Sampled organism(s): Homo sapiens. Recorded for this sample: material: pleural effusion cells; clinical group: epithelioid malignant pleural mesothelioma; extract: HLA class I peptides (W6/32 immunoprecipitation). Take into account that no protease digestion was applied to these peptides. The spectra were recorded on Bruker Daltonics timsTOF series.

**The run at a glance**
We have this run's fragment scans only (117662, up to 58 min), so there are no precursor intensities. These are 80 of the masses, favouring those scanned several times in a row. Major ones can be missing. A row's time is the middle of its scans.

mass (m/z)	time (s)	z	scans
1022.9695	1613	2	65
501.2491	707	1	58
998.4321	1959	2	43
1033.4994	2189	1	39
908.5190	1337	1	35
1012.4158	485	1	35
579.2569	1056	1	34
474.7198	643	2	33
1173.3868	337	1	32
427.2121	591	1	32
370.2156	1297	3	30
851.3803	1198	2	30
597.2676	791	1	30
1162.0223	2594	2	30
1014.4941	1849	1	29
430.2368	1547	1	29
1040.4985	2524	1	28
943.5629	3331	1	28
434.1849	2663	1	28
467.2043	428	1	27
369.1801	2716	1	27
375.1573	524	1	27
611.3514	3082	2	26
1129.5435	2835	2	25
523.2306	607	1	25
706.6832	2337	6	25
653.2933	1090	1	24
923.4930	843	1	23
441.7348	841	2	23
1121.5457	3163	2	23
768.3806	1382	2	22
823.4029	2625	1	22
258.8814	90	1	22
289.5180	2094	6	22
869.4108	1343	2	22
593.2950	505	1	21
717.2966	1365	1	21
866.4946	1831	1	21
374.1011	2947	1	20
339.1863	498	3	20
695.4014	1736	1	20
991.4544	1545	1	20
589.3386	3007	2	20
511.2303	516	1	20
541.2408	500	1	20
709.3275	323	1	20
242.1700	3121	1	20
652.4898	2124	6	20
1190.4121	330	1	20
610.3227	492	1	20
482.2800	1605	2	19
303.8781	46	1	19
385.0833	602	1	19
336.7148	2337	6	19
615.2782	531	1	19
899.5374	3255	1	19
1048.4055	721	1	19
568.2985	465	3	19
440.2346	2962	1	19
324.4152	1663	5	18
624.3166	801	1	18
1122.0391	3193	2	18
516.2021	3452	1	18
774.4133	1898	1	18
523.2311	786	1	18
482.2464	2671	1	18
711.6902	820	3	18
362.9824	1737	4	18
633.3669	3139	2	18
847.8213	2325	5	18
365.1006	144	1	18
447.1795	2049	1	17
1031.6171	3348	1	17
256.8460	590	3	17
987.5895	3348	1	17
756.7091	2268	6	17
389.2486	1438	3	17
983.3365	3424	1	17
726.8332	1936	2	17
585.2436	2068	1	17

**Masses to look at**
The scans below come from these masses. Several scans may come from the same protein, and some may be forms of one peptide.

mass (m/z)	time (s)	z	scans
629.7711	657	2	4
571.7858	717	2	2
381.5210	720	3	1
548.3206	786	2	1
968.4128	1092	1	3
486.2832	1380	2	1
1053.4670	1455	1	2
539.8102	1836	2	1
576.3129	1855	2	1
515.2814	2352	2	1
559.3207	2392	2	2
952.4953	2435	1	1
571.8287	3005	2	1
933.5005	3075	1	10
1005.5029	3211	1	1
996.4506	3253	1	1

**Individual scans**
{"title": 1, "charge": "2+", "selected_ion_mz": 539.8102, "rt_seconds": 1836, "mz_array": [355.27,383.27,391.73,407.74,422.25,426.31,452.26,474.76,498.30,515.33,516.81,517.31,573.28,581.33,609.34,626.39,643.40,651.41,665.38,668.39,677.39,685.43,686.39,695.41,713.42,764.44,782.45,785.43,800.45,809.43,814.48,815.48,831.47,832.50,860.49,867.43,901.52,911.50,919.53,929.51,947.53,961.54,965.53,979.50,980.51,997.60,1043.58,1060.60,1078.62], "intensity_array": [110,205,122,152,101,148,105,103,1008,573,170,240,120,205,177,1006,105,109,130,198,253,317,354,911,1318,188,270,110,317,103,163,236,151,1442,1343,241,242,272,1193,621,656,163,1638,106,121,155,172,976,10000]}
Top candidate: RLIDKSFSI, 99%
From: Extracellular matrix organizing protein FRAS1 (FRAS1, Q86XX4)
Matched peaks: 581.33: y5; 809.43: y7; 498.30: b4; 626.39: b5; 713.42: b6; 860.49: b7; 947.53: b8; 695.41: b6-H2O; 929.51: b8-H2O; 355.27: a3; 685.43: a6; 832.50: a7; 919.53: a8; 1078.62: prec
Likely interfering peptide: VLDSEKLLY [z=2] - 665.38: y5; 785.43: b7; 867.43: y7; 980.51: y8

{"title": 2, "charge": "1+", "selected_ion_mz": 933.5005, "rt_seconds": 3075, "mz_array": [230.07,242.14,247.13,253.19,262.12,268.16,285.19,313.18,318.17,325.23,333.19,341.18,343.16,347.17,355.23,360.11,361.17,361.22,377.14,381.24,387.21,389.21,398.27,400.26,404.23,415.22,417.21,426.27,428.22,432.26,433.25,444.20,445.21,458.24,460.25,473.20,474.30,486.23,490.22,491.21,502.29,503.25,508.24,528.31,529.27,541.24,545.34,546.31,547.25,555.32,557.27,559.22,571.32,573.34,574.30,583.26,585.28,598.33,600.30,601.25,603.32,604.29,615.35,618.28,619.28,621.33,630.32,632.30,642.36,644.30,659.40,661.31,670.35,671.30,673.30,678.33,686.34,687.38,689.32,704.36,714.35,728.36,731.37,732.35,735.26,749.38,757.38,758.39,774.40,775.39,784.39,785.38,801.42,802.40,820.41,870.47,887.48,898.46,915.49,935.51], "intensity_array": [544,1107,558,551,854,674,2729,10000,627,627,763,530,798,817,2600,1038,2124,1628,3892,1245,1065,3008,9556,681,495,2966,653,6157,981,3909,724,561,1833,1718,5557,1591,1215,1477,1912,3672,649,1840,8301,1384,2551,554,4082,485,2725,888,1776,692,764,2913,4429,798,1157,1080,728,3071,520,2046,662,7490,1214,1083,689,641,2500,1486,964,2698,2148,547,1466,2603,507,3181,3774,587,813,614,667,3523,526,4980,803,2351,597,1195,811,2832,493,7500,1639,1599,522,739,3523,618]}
Top candidate: IAAGIFNDL, 99%
From: Proteasome subunit beta type-7 (PSMB7, Q99436)
Matched peaks: 247.13: y2; 361.17: y3; 508.24: y4; 621.33: y5; 678.33: y6; 749.38: y7; 820.41: y8; 313.18: b4; 426.27: b5; 573.34: b6; 687.38: b7; 802.40: b8; 343.16: y3-H2O; 490.22: y4-H2O; 491.21: y4-NH3; 603.32: y5-H2O; 604.29: y5-NH3; 661.31: y6-NH3; 731.37: y7-H2O; 732.35: y7-NH3; 555.32: b6-H2O; 670.35: b7-NH3; 784.39: b8-H2O; 785.38: b8-NH3; 285.19: a4; 398.27: a5; 545.34: a6; 774.40: a8; 915.49: prec-H2O; 242.14: int(AGI); 318.17: int(GIF); 377.14: int(FND); 389.21: int(AGIF)

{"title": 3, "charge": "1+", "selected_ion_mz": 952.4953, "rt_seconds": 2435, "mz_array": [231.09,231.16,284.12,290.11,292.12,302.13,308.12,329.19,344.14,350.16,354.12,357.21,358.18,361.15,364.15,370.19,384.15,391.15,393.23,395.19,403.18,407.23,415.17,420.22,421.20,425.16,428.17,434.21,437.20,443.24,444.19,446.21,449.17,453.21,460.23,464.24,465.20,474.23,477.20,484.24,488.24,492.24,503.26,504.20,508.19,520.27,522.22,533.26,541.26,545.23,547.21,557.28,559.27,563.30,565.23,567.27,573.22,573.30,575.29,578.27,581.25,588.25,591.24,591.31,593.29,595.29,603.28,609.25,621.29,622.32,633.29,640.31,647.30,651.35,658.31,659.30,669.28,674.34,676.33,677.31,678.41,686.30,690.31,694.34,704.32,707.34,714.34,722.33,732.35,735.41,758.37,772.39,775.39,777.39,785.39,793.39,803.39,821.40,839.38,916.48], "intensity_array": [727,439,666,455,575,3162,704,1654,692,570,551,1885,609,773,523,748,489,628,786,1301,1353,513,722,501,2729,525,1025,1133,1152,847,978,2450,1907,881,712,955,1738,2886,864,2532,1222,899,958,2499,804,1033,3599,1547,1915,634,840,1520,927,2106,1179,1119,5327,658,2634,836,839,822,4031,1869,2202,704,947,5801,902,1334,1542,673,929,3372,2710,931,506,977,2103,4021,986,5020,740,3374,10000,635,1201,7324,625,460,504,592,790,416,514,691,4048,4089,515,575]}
Top candidate: TEAYGSLVL, 99%
From: Leucine-rich repeat-containing protein 42 (LRRC42, Q9Y546)
Matched peaks: 231.16: y2; 651.35: y6; 231.09: b2; 302.13: b3; 465.20: b4; 522.22: b5; 609.25: b6; 722.33: b7; 821.40: b8; 504.20: b5-H2O; 591.24: b6-H2O; 704.32: b7-H2O; 803.39: b8-H2O; 437.20: a4; 581.25: a6; 694.34: a7; 793.39: a8; 290.11: int(YGS-H2O); 308.12: int(YGS); 357.21: int(GSLV); 364.15: int(EAY); 421.20: int(YGSL)

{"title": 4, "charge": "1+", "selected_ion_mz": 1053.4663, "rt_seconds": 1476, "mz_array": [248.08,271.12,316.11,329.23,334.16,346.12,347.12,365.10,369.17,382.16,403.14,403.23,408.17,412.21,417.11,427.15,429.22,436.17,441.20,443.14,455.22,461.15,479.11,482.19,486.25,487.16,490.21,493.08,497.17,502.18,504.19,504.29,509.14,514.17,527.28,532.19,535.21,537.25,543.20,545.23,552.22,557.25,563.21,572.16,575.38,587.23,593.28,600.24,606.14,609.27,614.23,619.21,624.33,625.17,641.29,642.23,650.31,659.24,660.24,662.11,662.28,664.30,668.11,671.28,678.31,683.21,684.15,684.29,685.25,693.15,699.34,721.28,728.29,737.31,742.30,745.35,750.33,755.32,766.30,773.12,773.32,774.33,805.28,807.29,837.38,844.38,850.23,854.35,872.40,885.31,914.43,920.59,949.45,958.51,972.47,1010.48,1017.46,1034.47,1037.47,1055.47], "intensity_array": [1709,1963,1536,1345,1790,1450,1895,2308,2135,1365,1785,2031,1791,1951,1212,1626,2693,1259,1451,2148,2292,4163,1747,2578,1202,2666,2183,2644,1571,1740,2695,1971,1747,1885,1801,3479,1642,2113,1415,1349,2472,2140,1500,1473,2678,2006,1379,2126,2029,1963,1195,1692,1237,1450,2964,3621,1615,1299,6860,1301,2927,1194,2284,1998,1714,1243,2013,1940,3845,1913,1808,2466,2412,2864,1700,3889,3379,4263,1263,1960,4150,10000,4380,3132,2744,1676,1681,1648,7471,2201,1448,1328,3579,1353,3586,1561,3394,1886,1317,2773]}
Top candidate: DTEDAQLVY, 99%
From: Extracellular matrix organizing protein FRAS1 (FRAS1, Q86XX4)
Matched peaks: 837.38: y7; 346.12: b3; 461.15: b4; 532.19: b5; 660.24: b6; 773.32: b7; 872.40: b8; 443.14: b4-H2O; 514.17: b5-H2O; 642.23: b6-H2O; 755.32: b7-H2O; 854.35: b8-H2O; 504.19: a5; 844.38: a8

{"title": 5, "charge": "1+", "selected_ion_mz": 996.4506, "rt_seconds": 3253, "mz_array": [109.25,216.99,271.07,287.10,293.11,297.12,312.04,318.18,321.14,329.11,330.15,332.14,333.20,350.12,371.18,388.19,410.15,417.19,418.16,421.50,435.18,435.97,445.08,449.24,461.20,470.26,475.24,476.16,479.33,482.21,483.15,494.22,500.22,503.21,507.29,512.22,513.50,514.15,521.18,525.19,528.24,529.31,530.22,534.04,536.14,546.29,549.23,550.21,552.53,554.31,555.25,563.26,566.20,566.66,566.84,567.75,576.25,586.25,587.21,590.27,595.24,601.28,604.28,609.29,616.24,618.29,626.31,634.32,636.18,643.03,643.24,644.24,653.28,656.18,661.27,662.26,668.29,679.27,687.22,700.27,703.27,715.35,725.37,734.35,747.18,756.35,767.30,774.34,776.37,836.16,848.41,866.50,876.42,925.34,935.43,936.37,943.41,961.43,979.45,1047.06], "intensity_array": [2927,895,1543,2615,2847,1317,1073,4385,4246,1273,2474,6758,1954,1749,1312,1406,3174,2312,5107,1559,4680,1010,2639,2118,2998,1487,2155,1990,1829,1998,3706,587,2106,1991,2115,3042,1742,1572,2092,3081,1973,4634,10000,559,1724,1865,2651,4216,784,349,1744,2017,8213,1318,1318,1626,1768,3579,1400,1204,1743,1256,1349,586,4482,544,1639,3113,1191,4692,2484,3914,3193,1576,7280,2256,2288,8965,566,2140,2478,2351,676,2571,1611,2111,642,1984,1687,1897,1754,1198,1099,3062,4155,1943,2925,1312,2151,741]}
Top candidate: SEIMSMIW, 90%
From: Epsin-1 (EPN1, Q9Y6I3)
Matched peaks: 318.18: y2; 330.15: b3; 461.20: b4; 679.27: b6; 530.22: b5-H2O; 661.27: b6-H2O; 774.34: b7-H2O; 662.26: b6-H2O iso1

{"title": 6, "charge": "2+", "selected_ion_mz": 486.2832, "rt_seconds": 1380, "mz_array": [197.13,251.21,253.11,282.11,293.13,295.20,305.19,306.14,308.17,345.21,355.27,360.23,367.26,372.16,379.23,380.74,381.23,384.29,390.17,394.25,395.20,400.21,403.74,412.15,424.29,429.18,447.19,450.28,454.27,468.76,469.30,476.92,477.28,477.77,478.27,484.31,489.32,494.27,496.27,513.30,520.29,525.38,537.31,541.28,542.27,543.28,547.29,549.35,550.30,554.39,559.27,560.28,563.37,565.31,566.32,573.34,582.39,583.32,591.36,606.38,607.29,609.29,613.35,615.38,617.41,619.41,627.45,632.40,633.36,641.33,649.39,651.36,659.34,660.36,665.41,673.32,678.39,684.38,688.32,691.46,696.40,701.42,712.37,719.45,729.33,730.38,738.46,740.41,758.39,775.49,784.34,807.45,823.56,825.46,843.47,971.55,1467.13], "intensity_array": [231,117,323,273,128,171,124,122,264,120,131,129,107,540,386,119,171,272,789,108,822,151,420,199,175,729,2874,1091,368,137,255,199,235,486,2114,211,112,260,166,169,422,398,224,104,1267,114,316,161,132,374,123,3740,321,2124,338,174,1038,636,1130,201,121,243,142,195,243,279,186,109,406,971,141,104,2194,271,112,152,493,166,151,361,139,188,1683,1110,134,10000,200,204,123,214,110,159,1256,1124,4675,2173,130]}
Top candidate: KIAVIGHSF, 99%
From: Platelet-activating factor acetylhydrolase (PLA2G7, Q13093)
Matched peaks: 253.11: y2; 390.17: y3; 447.19: y4; 560.28: y5; 659.34: y6; 730.38: y7; 843.47: y8; 525.38: b5; 582.39: b6; 719.45: b7; 360.23: b7++; 372.16: y3-H2O; 429.18: y4-H2O; 542.27: y5-H2O; 641.33: y6-H2O; 712.37: y7-H2O; 825.46: y8-H2O; 554.39: a6; 691.46: a7; 477.28: prec-H2O++; 477.77: prec-NH3++; 971.55: prec; 282.11: int(GHS); 308.17: int(IGH); 395.20: int(IGHS); 543.28: y5-H2O iso1; 660.36: y6 iso1

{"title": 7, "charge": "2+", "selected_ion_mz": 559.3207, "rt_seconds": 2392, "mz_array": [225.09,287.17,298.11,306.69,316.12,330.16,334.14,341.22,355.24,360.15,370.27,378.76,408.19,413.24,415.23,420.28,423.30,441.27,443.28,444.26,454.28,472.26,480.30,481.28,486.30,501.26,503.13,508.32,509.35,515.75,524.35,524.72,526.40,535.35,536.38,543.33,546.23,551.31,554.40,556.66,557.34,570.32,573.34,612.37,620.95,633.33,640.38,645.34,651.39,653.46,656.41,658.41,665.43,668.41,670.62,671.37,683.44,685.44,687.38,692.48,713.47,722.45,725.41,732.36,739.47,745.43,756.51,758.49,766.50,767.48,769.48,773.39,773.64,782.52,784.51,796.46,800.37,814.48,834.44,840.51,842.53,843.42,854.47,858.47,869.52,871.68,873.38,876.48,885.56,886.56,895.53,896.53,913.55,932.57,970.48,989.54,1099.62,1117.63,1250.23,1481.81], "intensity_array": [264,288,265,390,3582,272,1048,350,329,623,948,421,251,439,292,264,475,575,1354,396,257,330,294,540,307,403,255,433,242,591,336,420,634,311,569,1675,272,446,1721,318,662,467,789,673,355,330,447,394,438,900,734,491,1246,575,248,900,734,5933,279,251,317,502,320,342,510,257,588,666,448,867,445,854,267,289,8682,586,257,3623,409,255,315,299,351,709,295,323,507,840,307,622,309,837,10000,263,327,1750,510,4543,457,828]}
Top candidate: KLKALMVEW, 90%
From: Signal transducing adapter molecule 1 (STAM, Q92783)
Matched peaks: 334.14: y2; 989.54: y8; 554.40: b5; 685.44: b6; 784.51: b7; 913.55: b8; 316.12: y2-H2O; 546.23: y4-H2O; 423.30: b4-H2O; 536.38: b5-H2O; 668.41: b6-NH3; 766.50: b7-H2O; 767.48: b7-NH3; 895.53: b8-H2O; 896.53: b8-NH3; 526.40: a5; 756.51: a7; 885.56: a8; 1117.63: prec; 360.15: int(MVE); 415.23: int(ALMV); 444.26: int(KALM)

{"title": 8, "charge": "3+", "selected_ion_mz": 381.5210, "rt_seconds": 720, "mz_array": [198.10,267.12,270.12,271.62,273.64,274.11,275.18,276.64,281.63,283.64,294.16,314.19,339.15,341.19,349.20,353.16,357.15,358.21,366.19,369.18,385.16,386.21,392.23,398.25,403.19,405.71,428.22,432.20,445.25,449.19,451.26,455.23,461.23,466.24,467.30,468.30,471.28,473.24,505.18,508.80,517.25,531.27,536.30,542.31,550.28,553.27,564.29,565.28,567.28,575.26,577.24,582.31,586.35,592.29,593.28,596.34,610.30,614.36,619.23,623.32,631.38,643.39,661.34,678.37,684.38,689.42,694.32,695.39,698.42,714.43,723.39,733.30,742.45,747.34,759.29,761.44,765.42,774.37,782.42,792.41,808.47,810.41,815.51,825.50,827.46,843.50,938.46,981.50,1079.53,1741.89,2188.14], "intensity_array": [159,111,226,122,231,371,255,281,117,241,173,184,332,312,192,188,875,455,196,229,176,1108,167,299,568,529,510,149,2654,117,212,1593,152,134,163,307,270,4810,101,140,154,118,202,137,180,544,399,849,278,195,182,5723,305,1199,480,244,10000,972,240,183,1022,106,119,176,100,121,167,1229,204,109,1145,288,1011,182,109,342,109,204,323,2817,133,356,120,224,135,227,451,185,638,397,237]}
Top candidate: RTQSHISQW, 90%
From: CBP80/20-dependent translation initiation factor (CTIF, O43310)
Matched peaks: 386.21: b3; 473.24: b4; 610.30: b5; 723.39: b6; 810.41: b7; 405.71: b7++; 938.46: b8; 369.18: b3-NH3; 455.23: b4-H2O; 592.29: b5-H2O; 593.28: b5-NH3; 792.41: b7-H2O; 461.23: b8-NH3++; 358.21: a3; 445.25: a4; 582.31: a5; 695.39: a6; 782.42: a7; 466.24: int(QSHI)

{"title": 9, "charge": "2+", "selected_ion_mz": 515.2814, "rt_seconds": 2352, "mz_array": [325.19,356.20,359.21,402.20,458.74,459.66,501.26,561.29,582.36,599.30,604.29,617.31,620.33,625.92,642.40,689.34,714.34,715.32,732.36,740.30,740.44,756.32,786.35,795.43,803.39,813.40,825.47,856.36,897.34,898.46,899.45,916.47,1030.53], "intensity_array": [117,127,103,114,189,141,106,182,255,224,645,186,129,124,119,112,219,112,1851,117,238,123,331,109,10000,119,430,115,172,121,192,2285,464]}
Top candidate: LLAQRWGW, 99%
From: Dol-P-Man:Man(5)GlcNAc(2)-PP-Dol alpha-1,3-mannosyltransferase (ALG3, Q92685)
Matched peaks: 604.29: y4; 732.36: y5; 803.39: y6; 402.20: y6++; 916.47: y7; 458.74: y7++; 582.36: b5; 825.47: b7; 715.32: y5-NH3; 786.35: y6-NH3; 899.45: y7-NH3; 356.20: int(AQR)

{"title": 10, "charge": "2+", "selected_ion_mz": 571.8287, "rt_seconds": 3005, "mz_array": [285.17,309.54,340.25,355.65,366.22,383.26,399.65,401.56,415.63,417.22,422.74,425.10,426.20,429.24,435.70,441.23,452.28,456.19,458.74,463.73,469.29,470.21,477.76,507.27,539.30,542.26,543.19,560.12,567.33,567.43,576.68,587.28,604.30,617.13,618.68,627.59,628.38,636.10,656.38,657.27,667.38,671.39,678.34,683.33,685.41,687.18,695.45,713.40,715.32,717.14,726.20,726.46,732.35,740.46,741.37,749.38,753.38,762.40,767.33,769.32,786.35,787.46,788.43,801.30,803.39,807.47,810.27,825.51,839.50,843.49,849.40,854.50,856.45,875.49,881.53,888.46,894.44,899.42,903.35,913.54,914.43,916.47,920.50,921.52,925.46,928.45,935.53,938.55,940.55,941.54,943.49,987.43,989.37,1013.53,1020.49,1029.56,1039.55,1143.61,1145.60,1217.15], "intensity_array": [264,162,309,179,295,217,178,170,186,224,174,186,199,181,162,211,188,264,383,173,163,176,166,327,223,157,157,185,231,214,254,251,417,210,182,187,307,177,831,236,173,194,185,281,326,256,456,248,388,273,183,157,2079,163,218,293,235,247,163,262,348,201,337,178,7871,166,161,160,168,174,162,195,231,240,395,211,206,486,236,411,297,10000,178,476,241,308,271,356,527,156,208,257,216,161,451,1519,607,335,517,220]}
Compared with scan 9, this peptide measures about 113.09 Da heavier. Shared peaks include scan 9's y4, y5, y6, y7 and y7++. Shifted by that mass: that scan's b5 to 695.45 (b6 here), b7 to 938.55 (b8 here).
Top candidate: LLLAQRWGW, 99%
From: Dol-P-Man:Man(5)GlcNAc(2)-PP-Dol alpha-1,3-mannosyltransferase (ALG3, Q92685)
Matched peaks: 604.30: y4; 732.35: y5; 803.39: y6; 916.47: y7; 458.74: y7++; 1029.56: y8; 340.25: b3; 695.45: b6; 881.53: b7; 938.55: b8; 587.28: y4-NH3; 715.32: y5-NH3; 786.35: y6-NH3; 899.42: y7-NH3; 921.52: b8-NH3; 469.29: int(LAQR)

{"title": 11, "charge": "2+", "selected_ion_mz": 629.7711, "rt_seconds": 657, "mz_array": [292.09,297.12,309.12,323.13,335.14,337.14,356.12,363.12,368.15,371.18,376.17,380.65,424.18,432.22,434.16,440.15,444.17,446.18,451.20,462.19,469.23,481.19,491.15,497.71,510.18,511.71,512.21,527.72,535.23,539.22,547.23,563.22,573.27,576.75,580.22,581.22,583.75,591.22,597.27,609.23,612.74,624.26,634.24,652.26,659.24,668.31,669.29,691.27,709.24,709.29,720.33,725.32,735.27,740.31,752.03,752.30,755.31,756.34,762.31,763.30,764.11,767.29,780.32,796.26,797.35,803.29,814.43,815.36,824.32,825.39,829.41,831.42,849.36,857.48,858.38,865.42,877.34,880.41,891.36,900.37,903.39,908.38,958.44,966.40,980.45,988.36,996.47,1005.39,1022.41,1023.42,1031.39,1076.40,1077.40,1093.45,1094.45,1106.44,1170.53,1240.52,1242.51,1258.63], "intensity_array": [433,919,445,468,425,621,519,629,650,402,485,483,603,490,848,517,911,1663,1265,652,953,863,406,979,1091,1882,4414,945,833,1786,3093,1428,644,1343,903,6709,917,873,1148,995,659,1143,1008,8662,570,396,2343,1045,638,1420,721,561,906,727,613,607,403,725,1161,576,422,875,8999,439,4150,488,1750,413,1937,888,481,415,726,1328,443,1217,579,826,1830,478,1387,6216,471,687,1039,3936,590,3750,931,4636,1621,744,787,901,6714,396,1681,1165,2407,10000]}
Top candidate: no confident match

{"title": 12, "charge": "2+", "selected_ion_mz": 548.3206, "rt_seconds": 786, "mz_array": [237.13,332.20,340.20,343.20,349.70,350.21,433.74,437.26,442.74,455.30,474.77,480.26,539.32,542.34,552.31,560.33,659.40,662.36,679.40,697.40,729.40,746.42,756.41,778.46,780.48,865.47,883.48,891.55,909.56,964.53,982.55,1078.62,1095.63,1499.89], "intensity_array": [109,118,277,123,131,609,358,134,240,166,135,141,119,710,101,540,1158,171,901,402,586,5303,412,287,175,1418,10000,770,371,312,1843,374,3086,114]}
Top candidate: IVHSVRAKW, 99%
From: Lysine-specific demethylase 3A (KDM3A, Q9Y4C1)
Matched peaks: 560.33: y4; 659.40: y5; 746.42: y6; 883.48: y7; 982.55: y8; 350.21: b3; 891.55: b8; 729.40: y6-NH3; 865.47: y7-H2O; 433.74: y7-NH3++; 964.53: y8-H2O; 539.32: prec-H2O++; 1095.63: prec; 237.13: int(VH); 455.30: int(VRAK); 480.26: int(HSVR)

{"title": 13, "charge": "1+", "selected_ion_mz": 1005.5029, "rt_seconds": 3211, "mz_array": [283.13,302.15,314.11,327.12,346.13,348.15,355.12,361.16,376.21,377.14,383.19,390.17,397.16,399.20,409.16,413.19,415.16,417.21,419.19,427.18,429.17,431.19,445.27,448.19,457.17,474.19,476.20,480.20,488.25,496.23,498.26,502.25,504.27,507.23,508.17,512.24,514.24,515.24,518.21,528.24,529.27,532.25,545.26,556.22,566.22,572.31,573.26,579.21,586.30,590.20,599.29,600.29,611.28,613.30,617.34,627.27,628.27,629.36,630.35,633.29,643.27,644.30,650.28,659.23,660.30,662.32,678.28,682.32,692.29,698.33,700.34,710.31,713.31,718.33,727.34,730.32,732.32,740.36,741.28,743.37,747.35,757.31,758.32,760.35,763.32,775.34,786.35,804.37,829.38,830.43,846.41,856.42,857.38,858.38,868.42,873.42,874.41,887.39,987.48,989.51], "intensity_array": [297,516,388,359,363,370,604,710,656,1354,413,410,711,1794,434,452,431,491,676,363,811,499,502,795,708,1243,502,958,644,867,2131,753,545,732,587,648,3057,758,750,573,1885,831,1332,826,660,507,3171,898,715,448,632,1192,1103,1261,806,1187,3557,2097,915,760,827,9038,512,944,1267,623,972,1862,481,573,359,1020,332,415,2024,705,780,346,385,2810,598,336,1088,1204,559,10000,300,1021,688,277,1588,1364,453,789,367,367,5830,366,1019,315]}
Top candidate: FNDPVAMVL, 99%
From: Dol-P-Man:Man(5)GlcNAc(2)-PP-Dol alpha-1,3-mannosyltransferase (ALG3, Q92685)
Matched peaks: 629.36: y6; 377.14: b3; 474.19: b4; 573.26: b5; 644.30: b6; 775.34: b7; 874.41: b8; 457.17: b4-NH3; 556.22: b5-NH3; 627.27: b6-NH3; 758.32: b7-NH3; 857.38: b8-NH3; 545.26: a5; 747.35: a7; 846.41: a8; 987.48: prec-H2O; 302.15: int(VAM); 327.12: int(NDP); 383.19: int(DPVA); 399.20: int(PVAM); 498.26: int(PVAMV)

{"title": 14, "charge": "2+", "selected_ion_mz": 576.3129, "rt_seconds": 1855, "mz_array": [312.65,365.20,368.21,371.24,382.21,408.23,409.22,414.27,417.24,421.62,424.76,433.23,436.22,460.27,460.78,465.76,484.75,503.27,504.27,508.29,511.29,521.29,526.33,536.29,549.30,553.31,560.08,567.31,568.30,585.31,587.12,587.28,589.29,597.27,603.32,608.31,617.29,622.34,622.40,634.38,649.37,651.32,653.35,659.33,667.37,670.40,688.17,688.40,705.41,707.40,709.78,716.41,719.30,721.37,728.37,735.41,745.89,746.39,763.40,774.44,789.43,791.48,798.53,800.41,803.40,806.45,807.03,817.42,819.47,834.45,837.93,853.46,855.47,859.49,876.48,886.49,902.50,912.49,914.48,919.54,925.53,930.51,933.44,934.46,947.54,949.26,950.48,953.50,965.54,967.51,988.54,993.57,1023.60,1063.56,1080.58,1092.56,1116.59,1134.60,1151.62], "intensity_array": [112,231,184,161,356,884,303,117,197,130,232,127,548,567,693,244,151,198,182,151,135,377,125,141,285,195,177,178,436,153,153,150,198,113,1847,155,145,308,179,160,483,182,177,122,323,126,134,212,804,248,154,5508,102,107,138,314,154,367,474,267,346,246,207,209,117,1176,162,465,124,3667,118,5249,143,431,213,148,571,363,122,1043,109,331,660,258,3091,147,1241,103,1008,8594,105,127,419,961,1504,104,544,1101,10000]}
Top candidate: ALNHLREIW, 99%
From: Protein regulator of cytokinesis 1 (PRC1, O43663)
Matched peaks: 603.32: y4; 716.41: y5; 853.46: y6; 967.51: y7; 1080.58: y8; 436.22: b4; 549.30: b5; 705.41: b6; 834.45: b7; 947.54: b8; 585.31: y4-H2O; 950.48: y7-NH3; 1063.56: y8-NH3; 688.40: b6-NH3; 817.42: b7-NH3; 409.22: b7-NH3++; 930.51: b8-NH3; 465.76: b8-NH3++; 408.23: a4; 806.45: a7; 919.54: a8; 567.31: prec-H2O++; 1151.62: prec; 521.29: int(NHLR); 536.29: int(HLRE)

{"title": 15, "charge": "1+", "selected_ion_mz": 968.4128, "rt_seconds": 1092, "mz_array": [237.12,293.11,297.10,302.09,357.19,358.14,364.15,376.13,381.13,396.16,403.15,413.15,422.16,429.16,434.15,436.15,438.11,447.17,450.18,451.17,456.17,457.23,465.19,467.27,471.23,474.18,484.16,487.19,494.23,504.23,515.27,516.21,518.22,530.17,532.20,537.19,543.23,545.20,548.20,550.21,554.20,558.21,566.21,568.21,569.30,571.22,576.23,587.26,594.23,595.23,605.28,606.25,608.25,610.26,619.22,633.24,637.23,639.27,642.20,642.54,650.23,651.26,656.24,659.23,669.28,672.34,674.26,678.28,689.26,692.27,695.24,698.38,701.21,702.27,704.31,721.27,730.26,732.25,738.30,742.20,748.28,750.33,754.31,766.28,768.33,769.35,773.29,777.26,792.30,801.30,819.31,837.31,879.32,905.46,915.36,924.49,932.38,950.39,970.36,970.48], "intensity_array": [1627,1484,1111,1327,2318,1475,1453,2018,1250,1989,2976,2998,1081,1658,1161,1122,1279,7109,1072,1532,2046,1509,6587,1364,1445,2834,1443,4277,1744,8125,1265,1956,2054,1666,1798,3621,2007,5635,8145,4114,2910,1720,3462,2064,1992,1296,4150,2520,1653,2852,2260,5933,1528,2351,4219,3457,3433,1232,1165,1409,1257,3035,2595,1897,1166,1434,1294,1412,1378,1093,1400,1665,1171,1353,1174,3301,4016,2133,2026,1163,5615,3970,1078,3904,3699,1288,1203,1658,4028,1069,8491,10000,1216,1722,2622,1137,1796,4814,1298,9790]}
Top candidate: AEYTEGDAL, 99%
From: DNA-directed RNA polymerases I, II, and III subunit RPABC5 (POLR2L, P62875)
Matched peaks: 504.23: y5; 605.28: y6; 768.33: y7; 364.15: b3; 465.19: b4; 594.23: b5; 651.26: b6; 766.28: b7; 837.31: b8; 587.26: y6-H2O; 750.33: y7-H2O; 447.17: b4-H2O; 576.23: b5-H2O; 633.24: b6-H2O; 748.28: b7-H2O; 819.31: b8-H2O; 950.39: prec-H2O; 302.09: int(EGD)

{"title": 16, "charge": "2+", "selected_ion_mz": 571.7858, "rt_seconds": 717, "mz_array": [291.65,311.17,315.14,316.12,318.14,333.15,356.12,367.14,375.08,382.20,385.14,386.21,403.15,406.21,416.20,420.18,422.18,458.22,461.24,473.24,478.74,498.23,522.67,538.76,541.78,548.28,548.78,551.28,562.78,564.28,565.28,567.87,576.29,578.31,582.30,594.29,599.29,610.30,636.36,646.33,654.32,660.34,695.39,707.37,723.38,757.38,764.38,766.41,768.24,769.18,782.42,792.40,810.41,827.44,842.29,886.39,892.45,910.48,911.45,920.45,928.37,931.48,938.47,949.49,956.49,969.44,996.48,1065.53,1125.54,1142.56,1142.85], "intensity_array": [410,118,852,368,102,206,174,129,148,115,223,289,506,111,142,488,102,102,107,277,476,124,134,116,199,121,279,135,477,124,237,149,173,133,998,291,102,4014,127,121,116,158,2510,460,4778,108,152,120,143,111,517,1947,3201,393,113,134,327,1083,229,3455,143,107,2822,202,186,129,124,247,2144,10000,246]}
The same neutral mass as scan 8, in a different charge state and at about the same time. Recurring here: that scan's b3, b4, b5, b6, b7 and b8.
Top candidate: RTQSHISQW, 99%
From: CBP80/20-dependent translation initiation factor (CTIF, O43310)
Matched peaks: 333.15: y2; 420.18: y3; 386.21: b3; 473.24: b4; 610.30: b5; 723.38: b6; 810.41: b7; 938.47: b8; 315.14: y2-H2O; 316.12: y2-NH3; 403.15: y3-NH3; 969.44: y8-NH3; 792.40: b7-H2O; 920.45: b8-H2O; 582.30: a5; 695.39: a6; 782.42: a7; 910.48: a8; 562.78: prec-H2O++; 1142.56: prec

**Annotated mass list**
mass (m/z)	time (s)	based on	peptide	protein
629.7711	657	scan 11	no label	-
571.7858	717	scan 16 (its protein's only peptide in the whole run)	RTQSHISQW	CTIF (rests on one peptide)
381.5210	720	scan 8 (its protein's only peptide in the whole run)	RTQSHISQW	CTIF (rests on one peptide)
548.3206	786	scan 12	IVHSVRAKW	KDM3A
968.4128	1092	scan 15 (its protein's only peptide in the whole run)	AEYTEGDAL	POLR2L (rests on one peptide)
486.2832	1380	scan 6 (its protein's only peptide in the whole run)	KIAVIGHSF	PLA2G7 (rests on one peptide)
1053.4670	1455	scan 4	DTEDAQLVY	FRAS1
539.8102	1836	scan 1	RLIDKSFSI	FRAS1
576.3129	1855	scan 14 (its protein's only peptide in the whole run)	ALNHLREIW	PRC1 (rests on one peptide)
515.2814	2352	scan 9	LLAQRWGW	ALG3
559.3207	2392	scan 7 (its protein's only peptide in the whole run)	KLKALMVEW	STAM (rests on one peptide)
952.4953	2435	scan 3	TEAYGSLVL	LRRC42
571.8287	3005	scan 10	LLLAQRWGW	ALG3
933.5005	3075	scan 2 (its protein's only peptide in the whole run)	IAAGIFNDL	PSMB7 (rests on one peptide)
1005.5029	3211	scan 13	FNDPVAMVL	ALG3
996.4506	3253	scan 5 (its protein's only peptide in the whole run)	SEIMSMIW	EPN1 (rests on one peptide)

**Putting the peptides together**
- Scans 1 and 4: 2 peptides of Extracellular matrix organizing protein FRAS1 (FRAS1, Q86XX4). These scans cover residues 2183-2191 and 2473-2481 of its 4008 residues.
- Scans 9, 10 and 13: 3 peptides of Dol-P-Man:Man(5)GlcNAc(2)-PP-Dol alpha-1,3-mannosyltransferase (ALG3, Q92685). These scans cover residues 173-181 and 188-196 of its 438 residues.